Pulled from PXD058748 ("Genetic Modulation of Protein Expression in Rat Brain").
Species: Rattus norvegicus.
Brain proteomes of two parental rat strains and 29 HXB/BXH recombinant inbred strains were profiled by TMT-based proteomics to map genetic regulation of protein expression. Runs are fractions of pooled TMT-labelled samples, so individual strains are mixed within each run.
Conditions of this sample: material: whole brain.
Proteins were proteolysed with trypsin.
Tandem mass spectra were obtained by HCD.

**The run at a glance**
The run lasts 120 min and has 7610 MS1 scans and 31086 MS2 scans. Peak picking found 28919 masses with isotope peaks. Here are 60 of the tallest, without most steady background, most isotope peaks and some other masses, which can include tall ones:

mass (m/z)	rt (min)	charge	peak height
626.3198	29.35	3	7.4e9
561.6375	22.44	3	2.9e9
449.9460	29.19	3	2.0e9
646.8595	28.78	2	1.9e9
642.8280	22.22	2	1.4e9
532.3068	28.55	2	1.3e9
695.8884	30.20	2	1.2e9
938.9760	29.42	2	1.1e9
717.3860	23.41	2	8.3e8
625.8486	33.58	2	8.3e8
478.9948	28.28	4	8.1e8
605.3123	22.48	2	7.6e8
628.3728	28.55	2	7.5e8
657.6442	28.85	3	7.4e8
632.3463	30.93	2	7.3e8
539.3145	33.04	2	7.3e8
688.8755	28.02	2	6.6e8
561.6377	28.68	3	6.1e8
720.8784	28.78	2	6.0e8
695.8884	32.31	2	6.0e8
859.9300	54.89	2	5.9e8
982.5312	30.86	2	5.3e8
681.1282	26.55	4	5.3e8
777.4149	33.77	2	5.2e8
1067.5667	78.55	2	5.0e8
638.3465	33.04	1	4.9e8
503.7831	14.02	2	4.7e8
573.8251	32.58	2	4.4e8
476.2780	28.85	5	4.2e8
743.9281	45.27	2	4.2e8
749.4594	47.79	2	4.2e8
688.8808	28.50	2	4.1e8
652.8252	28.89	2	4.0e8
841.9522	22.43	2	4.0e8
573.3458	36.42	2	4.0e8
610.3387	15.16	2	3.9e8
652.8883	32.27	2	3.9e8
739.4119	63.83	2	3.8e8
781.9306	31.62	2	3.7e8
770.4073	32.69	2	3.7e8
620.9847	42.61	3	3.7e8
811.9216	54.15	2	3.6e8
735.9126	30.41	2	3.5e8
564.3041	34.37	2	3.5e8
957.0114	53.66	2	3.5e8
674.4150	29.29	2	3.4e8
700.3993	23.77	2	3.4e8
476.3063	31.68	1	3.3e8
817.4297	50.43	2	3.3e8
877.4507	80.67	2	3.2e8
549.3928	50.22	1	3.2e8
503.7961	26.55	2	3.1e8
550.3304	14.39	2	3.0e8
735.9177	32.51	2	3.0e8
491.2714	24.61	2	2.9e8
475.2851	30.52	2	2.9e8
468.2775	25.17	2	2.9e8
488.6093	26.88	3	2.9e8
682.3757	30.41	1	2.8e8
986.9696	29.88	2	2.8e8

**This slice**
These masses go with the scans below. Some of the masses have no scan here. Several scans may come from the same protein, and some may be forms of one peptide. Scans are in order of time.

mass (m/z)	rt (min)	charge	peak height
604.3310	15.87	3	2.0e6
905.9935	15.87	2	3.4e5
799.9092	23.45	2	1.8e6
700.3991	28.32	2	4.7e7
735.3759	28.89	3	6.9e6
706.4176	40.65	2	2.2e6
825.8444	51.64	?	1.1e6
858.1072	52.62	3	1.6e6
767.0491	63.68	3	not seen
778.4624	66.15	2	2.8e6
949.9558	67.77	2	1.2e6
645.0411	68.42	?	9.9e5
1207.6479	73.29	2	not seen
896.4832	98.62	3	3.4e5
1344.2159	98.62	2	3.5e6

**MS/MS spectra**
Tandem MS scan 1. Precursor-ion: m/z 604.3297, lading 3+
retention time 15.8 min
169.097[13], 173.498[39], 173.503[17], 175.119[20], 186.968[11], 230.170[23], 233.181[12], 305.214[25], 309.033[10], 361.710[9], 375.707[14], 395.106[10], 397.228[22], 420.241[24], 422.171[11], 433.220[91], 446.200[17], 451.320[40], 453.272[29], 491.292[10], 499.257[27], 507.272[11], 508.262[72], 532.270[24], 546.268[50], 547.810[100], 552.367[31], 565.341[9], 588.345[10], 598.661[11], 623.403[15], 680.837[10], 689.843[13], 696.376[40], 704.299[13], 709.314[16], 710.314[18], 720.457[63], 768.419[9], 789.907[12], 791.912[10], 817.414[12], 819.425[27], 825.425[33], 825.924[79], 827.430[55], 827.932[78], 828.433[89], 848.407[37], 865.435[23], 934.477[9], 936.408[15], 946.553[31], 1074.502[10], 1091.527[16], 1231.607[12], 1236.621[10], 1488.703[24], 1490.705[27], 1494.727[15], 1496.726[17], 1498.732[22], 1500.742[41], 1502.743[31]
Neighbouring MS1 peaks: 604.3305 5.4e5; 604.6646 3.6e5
Peptide matches:
#1 [+304.2071]-DSSRDPEPATK[+304.2071] (99%)
Protein: ADP-ribosylation factor GTPase-activating protein 3 (Arfgap3, Q4KLN7)
Labelled peaks: {"y_1": 451.32, "y_2": 552.37, "y_3": 623.40, "y_4": 720.46, "y_6": 946.55, "y_10²⁺": 696.38, "b_1": 420.24, "b_2": 507.27, "b_4²⁺": 375.71, "b_5": 865.44, "b_5²⁺": 433.22, "b_7": 1091.53, "b_7²⁺": 546.27, "b_10²⁺": 680.84, "b_5-NH3": 848.41, "b_7-NH3": 1074.50, "prec-NH3³⁺": 598.66, "int. SSRD": 446.20, "whole tag": 305.21}

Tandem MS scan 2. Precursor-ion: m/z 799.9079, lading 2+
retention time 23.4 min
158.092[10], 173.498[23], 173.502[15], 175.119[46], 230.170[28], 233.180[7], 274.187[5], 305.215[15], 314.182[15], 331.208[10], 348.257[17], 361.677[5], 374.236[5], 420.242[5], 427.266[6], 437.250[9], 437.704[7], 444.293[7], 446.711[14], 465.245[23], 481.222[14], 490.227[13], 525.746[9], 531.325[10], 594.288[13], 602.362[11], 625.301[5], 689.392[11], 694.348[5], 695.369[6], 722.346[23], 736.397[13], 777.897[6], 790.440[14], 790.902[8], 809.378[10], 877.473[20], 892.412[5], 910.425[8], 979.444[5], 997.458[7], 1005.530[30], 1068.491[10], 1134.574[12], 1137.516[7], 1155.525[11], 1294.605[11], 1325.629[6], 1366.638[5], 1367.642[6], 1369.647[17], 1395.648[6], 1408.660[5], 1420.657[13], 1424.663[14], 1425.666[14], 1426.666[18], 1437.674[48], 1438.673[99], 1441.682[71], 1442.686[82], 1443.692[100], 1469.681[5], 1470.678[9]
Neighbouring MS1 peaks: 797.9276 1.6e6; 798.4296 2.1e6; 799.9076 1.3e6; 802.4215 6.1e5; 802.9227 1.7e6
Peptide matches:
#1 [+304.2071]-C[+57.0215]EQSTSASLGVR (99%)
Protein: Inositol hexakisphosphate kinase 1 (Ip6k1, Q9ESM0)
Labelled peaks: {"y_1": 175.12, "y_2": 274.19, "y_3": 331.21, "y_4": 444.29, "y_5": 531.33, "y_6": 602.36, "y_7": 689.39, "y_8": 790.44, "y_9": 877.47, "y_10": 1005.53, "y_11": 1134.57, "b_1": 465.25, "b_2": 594.29, "b_3": 722.35, "b_4": 809.38, "b_5": 910.43, "b_6": 997.46, "b_7": 1068.49, "b_8": 1155.53, "b_10": 1325.63, "y_1-NH3": 158.09, "y_3-NH3": 314.18, "y_4-NH3": 427.27, "b_5-H2O": 892.41, "b_6-H2O": 979.44, "b_8-H2O": 1137.52, "a_1": 437.25, "a_3": 694.35, "prec-H2O²⁺": 790.90, "whole tag": 305.22}

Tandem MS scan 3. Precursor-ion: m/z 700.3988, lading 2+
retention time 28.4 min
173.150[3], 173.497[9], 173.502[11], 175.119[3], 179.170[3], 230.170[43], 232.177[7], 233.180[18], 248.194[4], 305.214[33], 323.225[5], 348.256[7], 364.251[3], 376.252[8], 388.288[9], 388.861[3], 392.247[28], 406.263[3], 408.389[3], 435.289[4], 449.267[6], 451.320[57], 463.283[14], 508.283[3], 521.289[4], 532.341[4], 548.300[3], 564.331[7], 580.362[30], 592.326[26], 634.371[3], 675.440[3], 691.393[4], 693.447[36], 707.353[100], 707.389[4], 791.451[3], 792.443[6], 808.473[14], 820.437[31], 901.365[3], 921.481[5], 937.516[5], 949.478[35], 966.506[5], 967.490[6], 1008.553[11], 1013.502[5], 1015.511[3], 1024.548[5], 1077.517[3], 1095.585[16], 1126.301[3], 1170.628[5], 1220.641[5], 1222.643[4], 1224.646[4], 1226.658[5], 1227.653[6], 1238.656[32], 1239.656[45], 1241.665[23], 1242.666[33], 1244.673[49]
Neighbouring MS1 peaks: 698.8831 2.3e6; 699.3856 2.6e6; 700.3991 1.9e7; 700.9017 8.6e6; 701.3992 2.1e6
Peptide matches:
#1 [+304.2071]-ASEDLEK[+304.2071] (50%)
#2 [+304.2071]-ASEDIEK[+304.2071] (50%)
Protein: Ryanodine receptor 1 (Ryr1, F1LMY4) (or a close relative)
Labelled peaks, assuming the first: {"y_1": 451.32, "y_2": 580.36, "y_3": 693.45, "y_4": 808.47, "y_5": 937.52, "y_6": 1024.55, "b_1": 376.25, "b_2": 463.28, "b_3": 592.33, "b_4": 707.35, "b_5": 820.44, "b_6": 949.48, "y_3-H2O": 675.44, "y_4-NH3": 791.45, "a_1": 348.26, "a_2": 435.29, "a_3": 564.33, "a_5": 792.44, "a_6": 921.48, "prec-H2O²⁺": 691.39, "whole tag": 305.21}

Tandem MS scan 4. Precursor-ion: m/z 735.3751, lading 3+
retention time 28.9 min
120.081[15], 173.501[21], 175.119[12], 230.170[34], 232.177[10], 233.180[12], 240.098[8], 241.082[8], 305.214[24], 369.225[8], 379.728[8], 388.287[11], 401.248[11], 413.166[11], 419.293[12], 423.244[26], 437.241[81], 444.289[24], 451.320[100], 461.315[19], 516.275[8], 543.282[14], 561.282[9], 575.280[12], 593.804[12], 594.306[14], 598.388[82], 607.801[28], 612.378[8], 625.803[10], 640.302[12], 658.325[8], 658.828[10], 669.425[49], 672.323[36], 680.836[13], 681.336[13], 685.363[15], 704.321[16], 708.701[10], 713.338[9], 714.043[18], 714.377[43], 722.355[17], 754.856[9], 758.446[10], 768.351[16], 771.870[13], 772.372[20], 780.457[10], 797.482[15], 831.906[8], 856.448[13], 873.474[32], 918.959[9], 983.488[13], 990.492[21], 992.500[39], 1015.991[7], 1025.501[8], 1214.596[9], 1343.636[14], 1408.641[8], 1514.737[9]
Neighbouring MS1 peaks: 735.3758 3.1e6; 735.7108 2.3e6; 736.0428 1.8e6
Peptide matches:
#1 [+304.2071]-RPAEDM[+15.9949]EEEQAFK[+304.2071] (99%)
Protein: Heterogeneous nuclear ribonucleoprotein K (Hnrnpk, P61980)
Labelled peaks: {"y_1": 451.32, "y_2": 598.39, "y_3": 669.43, "y_4": 797.48, "b_1": 461.32, "b_4": 758.45, "b_4²⁺": 379.73, "b_5": 873.47, "b_5²⁺": 437.24, "b_7²⁺": 575.28, "b_9²⁺": 704.32, "b_10²⁺": 768.35, "y_4-NH3": 780.46, "b_3-NH3": 612.38, "b_5-NH3": 856.45, "b_8-CH4SO": 1214.60, "b_9-CH4SO": 1343.64, "prec-CH4SO³⁺": 714.04, "int. PAED": 413.17, "imm F": 120.08, "whole tag": 305.21, "prec-CH4SO³⁺ iso1": 714.38}

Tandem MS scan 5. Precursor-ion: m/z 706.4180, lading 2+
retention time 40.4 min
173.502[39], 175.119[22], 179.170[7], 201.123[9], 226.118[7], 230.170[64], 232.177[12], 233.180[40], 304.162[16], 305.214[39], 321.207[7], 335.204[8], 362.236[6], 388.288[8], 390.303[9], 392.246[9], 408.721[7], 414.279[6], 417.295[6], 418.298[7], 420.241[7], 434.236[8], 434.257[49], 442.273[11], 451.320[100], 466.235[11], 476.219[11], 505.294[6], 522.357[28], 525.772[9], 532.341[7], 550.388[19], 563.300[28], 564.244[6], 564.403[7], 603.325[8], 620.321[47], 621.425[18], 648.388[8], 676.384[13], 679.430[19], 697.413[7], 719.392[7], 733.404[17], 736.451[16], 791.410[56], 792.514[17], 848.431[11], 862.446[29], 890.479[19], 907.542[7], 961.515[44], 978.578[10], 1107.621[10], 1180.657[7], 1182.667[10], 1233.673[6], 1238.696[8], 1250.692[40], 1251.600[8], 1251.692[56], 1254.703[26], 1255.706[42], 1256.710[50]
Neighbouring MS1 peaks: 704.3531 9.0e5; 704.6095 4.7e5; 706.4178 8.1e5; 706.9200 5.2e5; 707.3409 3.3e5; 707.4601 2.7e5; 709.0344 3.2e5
Peptide matches:
#1 [+304.2071]-EADIEVK[+304.2071] (98%)
Protein: Nestin (Nes, P21263)
Labelled peaks: {"y_1": 451.32, "y_2": 550.39, "y_3": 679.43, "y_4": 792.51, "y_5": 907.54, "y_6": 978.58, "b_1": 434.26, "b_2": 505.29, "b_3": 620.32, "b_4": 733.40, "b_5": 862.45, "b_6": 961.52, "prec-H2O²⁺": 697.41, "whole tag": 305.21}

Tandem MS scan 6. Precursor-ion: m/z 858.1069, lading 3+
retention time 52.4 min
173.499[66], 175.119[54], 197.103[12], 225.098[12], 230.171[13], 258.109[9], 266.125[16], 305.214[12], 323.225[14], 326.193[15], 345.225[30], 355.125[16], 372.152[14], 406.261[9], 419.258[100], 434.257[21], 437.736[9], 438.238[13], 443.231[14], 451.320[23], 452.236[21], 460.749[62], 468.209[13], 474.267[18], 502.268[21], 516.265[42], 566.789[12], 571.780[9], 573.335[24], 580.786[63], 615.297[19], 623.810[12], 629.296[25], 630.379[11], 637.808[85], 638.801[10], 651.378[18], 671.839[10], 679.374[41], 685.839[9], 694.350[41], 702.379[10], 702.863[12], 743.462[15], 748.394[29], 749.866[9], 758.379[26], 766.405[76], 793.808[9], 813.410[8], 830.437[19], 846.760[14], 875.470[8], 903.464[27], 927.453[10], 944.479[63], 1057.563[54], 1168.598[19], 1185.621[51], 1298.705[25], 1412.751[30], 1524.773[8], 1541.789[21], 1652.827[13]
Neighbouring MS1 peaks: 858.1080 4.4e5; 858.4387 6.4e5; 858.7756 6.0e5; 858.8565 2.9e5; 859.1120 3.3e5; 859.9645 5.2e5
Peptide matches:
#1 [+304.2071]-NPYSHQENLQLNQEVEAVR (99%)
Protein: N-acetyltaurine hydrolase (Pter, Q63530)
Labelled peaks: {"y_1": 175.12, "y_3": 345.23, "y_4": 474.27, "y_5": 573.34, "y_6": 702.38, "y_7": 830.44, "y_8": 944.48, "y_9": 1057.56, "y_10": 1185.62, "y_11": 1298.71, "y_12": 1412.75, "y_13": 1541.79, "b_1": 419.26, "b_3": 679.37, "b_4": 766.41, "b_5": 903.46, "b_5²⁺": 452.24, "b_6²⁺": 516.27, "b_7²⁺": 580.79, "b_8²⁺": 637.81, "b_9²⁺": 694.35, "b_10²⁺": 758.38, "y_7-NH3": 813.41, "y_8-NH3": 927.45, "y_10-NH3": 1168.60, "y_13-NH3": 1524.77, "y_14-NH3": 1652.83, "b_4-H2O": 748.39, "b_5-H2O²⁺": 443.23, "b_7-H2O²⁺": 571.78, "b_8-NH3²⁺": 629.30, "b_9-NH3²⁺": 685.84, "b_10-NH3²⁺": 749.87, "a_3": 651.38, "a_5": 875.47, "int. SH-CO": 197.10, "int. SH": 225.10, "int. QE": 258.11, "int. HQ": 266.13, "int. QEN": 372.15, "whole tag": 305.21}

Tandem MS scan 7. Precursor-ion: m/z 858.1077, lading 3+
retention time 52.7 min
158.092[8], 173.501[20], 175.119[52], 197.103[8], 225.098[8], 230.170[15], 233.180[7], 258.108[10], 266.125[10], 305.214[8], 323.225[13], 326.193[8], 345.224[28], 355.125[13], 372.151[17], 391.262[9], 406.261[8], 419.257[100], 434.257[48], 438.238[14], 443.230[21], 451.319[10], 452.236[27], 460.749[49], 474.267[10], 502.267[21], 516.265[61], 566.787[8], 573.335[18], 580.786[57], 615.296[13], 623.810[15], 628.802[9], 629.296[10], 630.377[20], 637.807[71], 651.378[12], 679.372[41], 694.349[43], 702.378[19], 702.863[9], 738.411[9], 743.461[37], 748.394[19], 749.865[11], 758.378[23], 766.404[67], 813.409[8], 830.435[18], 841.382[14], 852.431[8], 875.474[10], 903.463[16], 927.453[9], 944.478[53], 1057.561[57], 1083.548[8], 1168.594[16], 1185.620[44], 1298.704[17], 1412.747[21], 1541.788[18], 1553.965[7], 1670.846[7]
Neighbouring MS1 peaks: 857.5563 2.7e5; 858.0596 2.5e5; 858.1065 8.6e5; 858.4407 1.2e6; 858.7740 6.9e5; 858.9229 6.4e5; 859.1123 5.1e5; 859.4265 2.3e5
Same precursor as scan 6 and at about the same time. The peaks in common include scan 6's y_6, y_7, y_8, y_9, y_10, y_11, y_12 and y_13.
Peptide matches:
#1 [+304.2071]-NPYSHQENLQLNQEVEAVR (99%)
Protein: N-acetyltaurine hydrolase (Pter, Q63530)
Labelled peaks: {"y_1": 175.12, "y_3": 345.22, "y_4": 474.27, "y_5": 573.34, "y_6": 702.38, "y_7": 830.44, "y_8": 944.48, "y_9": 1057.56, "y_10": 1185.62, "y_11": 1298.70, "y_12": 1412.75, "y_13": 1541.79, "b_1": 419.26, "b_3": 679.37, "b_4": 766.40, "b_5": 903.46, "b_5²⁺": 452.24, "b_6²⁺": 516.27, "b_7²⁺": 580.79, "b_8²⁺": 637.81, "b_9²⁺": 694.35, "b_10²⁺": 758.38, "y_1-NH3": 158.09, "y_7-NH3": 813.41, "y_8-NH3": 927.45, "y_10-NH3": 1168.59, "b_4-H2O": 748.39, "b_5-H2O²⁺": 443.23, "b_8-H2O²⁺": 628.80, "b_8-NH3²⁺": 629.30, "b_10-NH3²⁺": 749.87, "a_1": 391.26, "a_3": 651.38, "a_4": 738.41, "a_5": 875.47, "prec-NH3³⁺": 852.43, "int. SH-CO": 197.10, "int. SH": 225.10, "int. QE": 258.11, "int. HQ": 266.13, "int. QEN": 372.15, "whole tag": 305.21}

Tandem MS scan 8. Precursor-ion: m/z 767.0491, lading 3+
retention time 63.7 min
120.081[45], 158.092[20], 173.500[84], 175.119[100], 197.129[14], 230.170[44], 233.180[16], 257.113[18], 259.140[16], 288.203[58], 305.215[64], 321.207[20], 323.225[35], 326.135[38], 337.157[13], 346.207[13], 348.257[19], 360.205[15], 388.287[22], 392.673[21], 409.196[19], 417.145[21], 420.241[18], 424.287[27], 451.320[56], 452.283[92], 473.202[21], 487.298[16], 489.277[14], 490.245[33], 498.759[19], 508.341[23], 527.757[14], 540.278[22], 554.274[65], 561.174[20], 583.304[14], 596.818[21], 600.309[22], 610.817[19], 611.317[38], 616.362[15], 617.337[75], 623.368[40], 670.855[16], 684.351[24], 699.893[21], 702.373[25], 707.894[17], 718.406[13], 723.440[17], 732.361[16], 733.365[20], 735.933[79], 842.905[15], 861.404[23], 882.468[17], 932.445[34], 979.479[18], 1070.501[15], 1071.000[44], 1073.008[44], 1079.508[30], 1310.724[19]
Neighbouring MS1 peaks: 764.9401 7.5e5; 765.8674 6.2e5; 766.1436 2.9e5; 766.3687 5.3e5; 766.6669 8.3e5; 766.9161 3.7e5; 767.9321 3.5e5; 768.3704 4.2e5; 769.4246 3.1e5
Peptide matches:
#1 [+304.2071]-REEMEQLFAEDQGGVTR (99%)
Protein: Thyroid hormone receptor interactor 11 (Trip11, A0A8I5ZKA2)
Labelled peaks: {"y_1": 175.12, "y_5": 489.28, "y_6": 617.34, "y_7": 732.36, "y_8": 861.40, "y_9": 932.45, "y_10": 1079.51, "b_3²⁺": 360.21, "b_5": 979.48, "b_5²⁺": 490.25, "b_6²⁺": 554.27, "b_7²⁺": 610.82, "b_8²⁺": 684.35, "y_1-NH3": 158.09, "y_2-NH3": 259.14, "y_6-NH3": 600.31, "b_3-NH3": 702.37, "imm F": 120.08, "whole tag": 305.22}

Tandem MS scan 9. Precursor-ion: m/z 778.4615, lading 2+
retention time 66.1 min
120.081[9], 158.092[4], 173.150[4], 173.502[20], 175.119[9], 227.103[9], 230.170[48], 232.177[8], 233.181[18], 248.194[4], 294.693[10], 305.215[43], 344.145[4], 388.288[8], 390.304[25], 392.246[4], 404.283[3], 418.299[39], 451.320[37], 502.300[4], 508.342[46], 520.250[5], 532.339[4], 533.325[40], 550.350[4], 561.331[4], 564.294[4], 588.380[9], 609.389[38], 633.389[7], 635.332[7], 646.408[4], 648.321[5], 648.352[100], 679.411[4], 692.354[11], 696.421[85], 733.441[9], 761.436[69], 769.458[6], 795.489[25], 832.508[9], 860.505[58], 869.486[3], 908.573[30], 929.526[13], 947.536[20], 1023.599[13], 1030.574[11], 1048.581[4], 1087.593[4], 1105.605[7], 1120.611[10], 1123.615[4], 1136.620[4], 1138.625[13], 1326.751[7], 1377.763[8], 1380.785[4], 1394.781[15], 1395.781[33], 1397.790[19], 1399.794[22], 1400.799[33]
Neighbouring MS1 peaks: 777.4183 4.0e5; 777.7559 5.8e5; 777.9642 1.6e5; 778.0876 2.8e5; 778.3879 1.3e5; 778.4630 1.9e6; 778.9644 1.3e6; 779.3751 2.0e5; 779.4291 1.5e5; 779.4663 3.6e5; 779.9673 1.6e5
Peptide matches:
#1 [+304.2071]-LDDLVSTGK[+304.2071] (99%)
Protein: ATP-dependent RNA helicase DDX1 (Ddx1, Q641Y8)
Labelled peaks: {"y_1": 451.32, "y_2": 508.34, "y_3": 609.39, "y_4": 696.42, "y_5": 795.49, "y_6": 908.57, "y_7": 1023.60, "y_8": 1138.63, "b_1": 418.30, "b_2": 533.33, "b_3": 648.35, "b_4": 761.44, "b_5": 860.51, "b_6": 947.54, "b_7": 1048.58, "b_8": 1105.61, "y_8-H2O": 1120.61, "b_6-H2O": 929.53, "b_7-H2O": 1030.57, "b_8-H2O": 1087.59, "a_1": 390.30, "a_4": 733.44, "a_5": 832.51, "prec-H2O²⁺": 769.46, "int. DDL": 344.15, "whole tag": 305.22}

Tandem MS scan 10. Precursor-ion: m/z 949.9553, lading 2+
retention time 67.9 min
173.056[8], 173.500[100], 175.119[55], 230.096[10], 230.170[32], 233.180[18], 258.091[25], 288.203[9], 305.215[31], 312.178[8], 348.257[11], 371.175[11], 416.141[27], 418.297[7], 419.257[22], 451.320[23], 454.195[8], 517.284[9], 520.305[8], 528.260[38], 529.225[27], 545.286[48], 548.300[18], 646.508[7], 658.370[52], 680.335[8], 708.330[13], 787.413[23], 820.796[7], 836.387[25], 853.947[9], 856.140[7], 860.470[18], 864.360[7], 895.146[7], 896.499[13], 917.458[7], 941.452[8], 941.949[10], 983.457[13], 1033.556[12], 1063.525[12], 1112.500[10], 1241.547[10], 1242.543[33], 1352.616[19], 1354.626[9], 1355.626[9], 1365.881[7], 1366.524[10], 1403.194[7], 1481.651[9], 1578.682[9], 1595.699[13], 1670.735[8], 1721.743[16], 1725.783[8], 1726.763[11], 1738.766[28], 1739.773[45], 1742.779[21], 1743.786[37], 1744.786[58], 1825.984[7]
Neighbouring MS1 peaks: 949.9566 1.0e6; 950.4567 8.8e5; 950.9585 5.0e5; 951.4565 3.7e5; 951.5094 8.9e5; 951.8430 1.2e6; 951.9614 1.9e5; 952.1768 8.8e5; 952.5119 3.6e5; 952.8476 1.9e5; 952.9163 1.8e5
Peptide matches:
#1 [+304.2071]-NEC[+57.0215]QFEELPC[+57.0215]LR (99%)
Protein: TNF receptor-associated factor (Traf3, A0A0G2K7X2)
Labelled peaks: {"y_1": 175.12, "y_2": 288.20, "y_4": 545.29, "y_5": 658.37, "y_6": 787.41, "y_8": 1063.53, "b_1": 419.26, "b_2": 548.30, "b_3": 708.33, "b_4": 836.39, "b_5": 983.46, "b_6": 1112.50, "b_7": 1241.55, "b_8": 1354.63, "y_4-NH3": 528.26, "a_2": 520.31, "a_3": 680.34, "int. LPC[+57.0215]": 371.18, "whole tag": 305.22, "b_8 iso1": 1355.63}

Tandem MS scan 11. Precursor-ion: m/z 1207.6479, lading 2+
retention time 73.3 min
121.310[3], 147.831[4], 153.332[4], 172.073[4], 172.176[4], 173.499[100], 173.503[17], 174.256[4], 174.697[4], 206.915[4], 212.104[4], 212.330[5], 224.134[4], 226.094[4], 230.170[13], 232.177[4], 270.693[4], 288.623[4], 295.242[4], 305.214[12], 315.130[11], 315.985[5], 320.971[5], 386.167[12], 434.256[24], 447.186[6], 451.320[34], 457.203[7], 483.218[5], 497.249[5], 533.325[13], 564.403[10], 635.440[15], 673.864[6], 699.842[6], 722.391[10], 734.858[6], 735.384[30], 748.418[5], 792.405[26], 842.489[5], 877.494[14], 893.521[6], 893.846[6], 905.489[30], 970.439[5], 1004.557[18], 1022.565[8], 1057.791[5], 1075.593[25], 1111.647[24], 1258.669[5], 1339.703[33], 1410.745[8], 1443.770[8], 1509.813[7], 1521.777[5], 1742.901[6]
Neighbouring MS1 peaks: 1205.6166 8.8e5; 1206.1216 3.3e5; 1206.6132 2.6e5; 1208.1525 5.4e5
Peptide matches:
#1 [+304.2071]-EVSDGIVAPGYEEEALK[+304.2071] (99%)
Protein: Bifunctional purine biosynthesis protein ATIC (Atic, O35567)
Labelled peaks: {"y_1": 451.32, "y_2": 564.40, "y_3": 635.44, "y_5": 893.52, "y_6": 1022.57, "y_9": 1339.70, "y_10": 1410.75, "y_11": 1509.81, "b_1": 434.26, "b_2": 533.33, "b_4": 735.38, "b_5": 792.41, "b_6": 905.49, "b_7": 1004.56, "b_8": 1075.59, "b_12": 1521.78, "a_6": 877.49, "int. PGYE": 447.19, "whole tag": 305.21}

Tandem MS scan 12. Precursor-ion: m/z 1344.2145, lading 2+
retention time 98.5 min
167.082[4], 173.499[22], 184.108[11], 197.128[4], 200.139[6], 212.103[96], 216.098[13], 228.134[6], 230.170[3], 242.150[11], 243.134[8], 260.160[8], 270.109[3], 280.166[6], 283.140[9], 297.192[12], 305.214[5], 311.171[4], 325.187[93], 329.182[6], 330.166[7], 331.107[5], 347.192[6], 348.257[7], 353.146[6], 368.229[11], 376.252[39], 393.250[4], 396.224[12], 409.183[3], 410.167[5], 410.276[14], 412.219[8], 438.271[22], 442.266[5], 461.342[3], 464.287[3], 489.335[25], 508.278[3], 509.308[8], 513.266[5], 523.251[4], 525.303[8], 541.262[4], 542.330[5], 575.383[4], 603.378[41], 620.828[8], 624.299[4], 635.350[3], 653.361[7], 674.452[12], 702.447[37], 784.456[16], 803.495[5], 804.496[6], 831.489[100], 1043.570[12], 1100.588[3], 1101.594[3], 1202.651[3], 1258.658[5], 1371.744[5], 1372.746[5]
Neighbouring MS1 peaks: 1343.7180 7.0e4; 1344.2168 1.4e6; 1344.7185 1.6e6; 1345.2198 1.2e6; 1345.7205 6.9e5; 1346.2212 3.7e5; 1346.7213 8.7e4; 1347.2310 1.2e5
Peptide matches:
#1 [+304.2071]-ALNVEPDGTGLTC[+57.0215]SLAPNILSQL (99%)
Protein: Peroxiredoxin-5, mitochondrial (Prdx5, Q9R063)
Labelled peaks: {"y_2": 260.16, "y_3": 347.19, "y_7": 784.46, "b_1": 376.25, "b_2": 489.34, "b_3": 603.38, "b_4": 702.45, "b_5": 831.49, "b_7": 1043.57, "b_8": 1100.59, "b_10": 1258.66, "b_11": 1371.74, "y_2-H2O": 242.15, "y_2-NH3": 243.13, "y_3-H2O": 329.18, "y_3-NH3": 330.17, "y_4-H2O": 442.27, "a_1": 348.26, "a_2": 461.34, "a_3": 575.38, "a_4": 674.45, "a_5": 803.50, "int. PN-CO": 184.11, "int. LN-CO": 200.14, "int. PN": 212.10, "int. SQ": 216.10, "int. LN": 228.13, "int. PDG": 270.11, "int. APN": 283.14, "int. PNI": 325.19, "int. LAPN": 396.22, "int. PNIL": 438.27, "int. PNILS": 525.30, "int. PDGTGL": 541.26, "int. PNILSQ": 653.36, "whole tag": 305.21, "b_8 iso1": 1101.59, "b_11 iso1": 1372.75}

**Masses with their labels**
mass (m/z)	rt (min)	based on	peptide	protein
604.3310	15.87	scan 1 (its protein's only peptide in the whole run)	[+304.2071]-DSSRDPEPATK[+304.2071]	Arfgap3 (rests on one peptide)
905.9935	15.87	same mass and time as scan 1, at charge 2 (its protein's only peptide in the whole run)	[+304.2071]-DSSRDPEPATK[+304.2071]	Arfgap3 (rests on one peptide)
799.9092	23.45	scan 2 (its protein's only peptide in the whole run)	[+304.2071]-C[+57.0215]EQSTSASLGVR	Ip6k1 (rests on one peptide)
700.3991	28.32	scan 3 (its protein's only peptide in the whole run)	[+304.2071]-ASEDLEK[+304.2071] (I or L uncertain)	Ryr1 (or a close relative) (rests on one peptide)
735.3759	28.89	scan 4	[+304.2071]-RPAEDM[+15.9949]EEEQAFK[+304.2071]	Hnrnpk
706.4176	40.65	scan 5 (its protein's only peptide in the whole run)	[+304.2071]-EADIEVK[+304.2071]	Nes (rests on one peptide)
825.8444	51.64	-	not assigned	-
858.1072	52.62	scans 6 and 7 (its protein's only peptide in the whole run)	[+304.2071]-NPYSHQENLQLNQEVEAVR	Pter (rests on one peptide)
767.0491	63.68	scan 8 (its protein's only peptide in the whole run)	[+304.2071]-REEMEQLFAEDQGGVTR	Trip11 (rests on one peptide)
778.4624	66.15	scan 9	[+304.2071]-LDDLVSTGK[+304.2071]	Ddx1
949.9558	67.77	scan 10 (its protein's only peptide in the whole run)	[+304.2071]-NEC[+57.0215]QFEELPC[+57.0215]LR	Traf3 (rests on one peptide)
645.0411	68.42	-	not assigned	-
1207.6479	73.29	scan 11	[+304.2071]-EVSDGIVAPGYEEEALK[+304.2071]	Atic
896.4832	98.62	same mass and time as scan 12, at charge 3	[+304.2071]-ALNVEPDGTGLTC[+57.0215]SLAPNILSQL	Prdx5
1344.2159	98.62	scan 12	[+304.2071]-ALNVEPDGTGLTC[+57.0215]SLAPNILSQL	Prdx5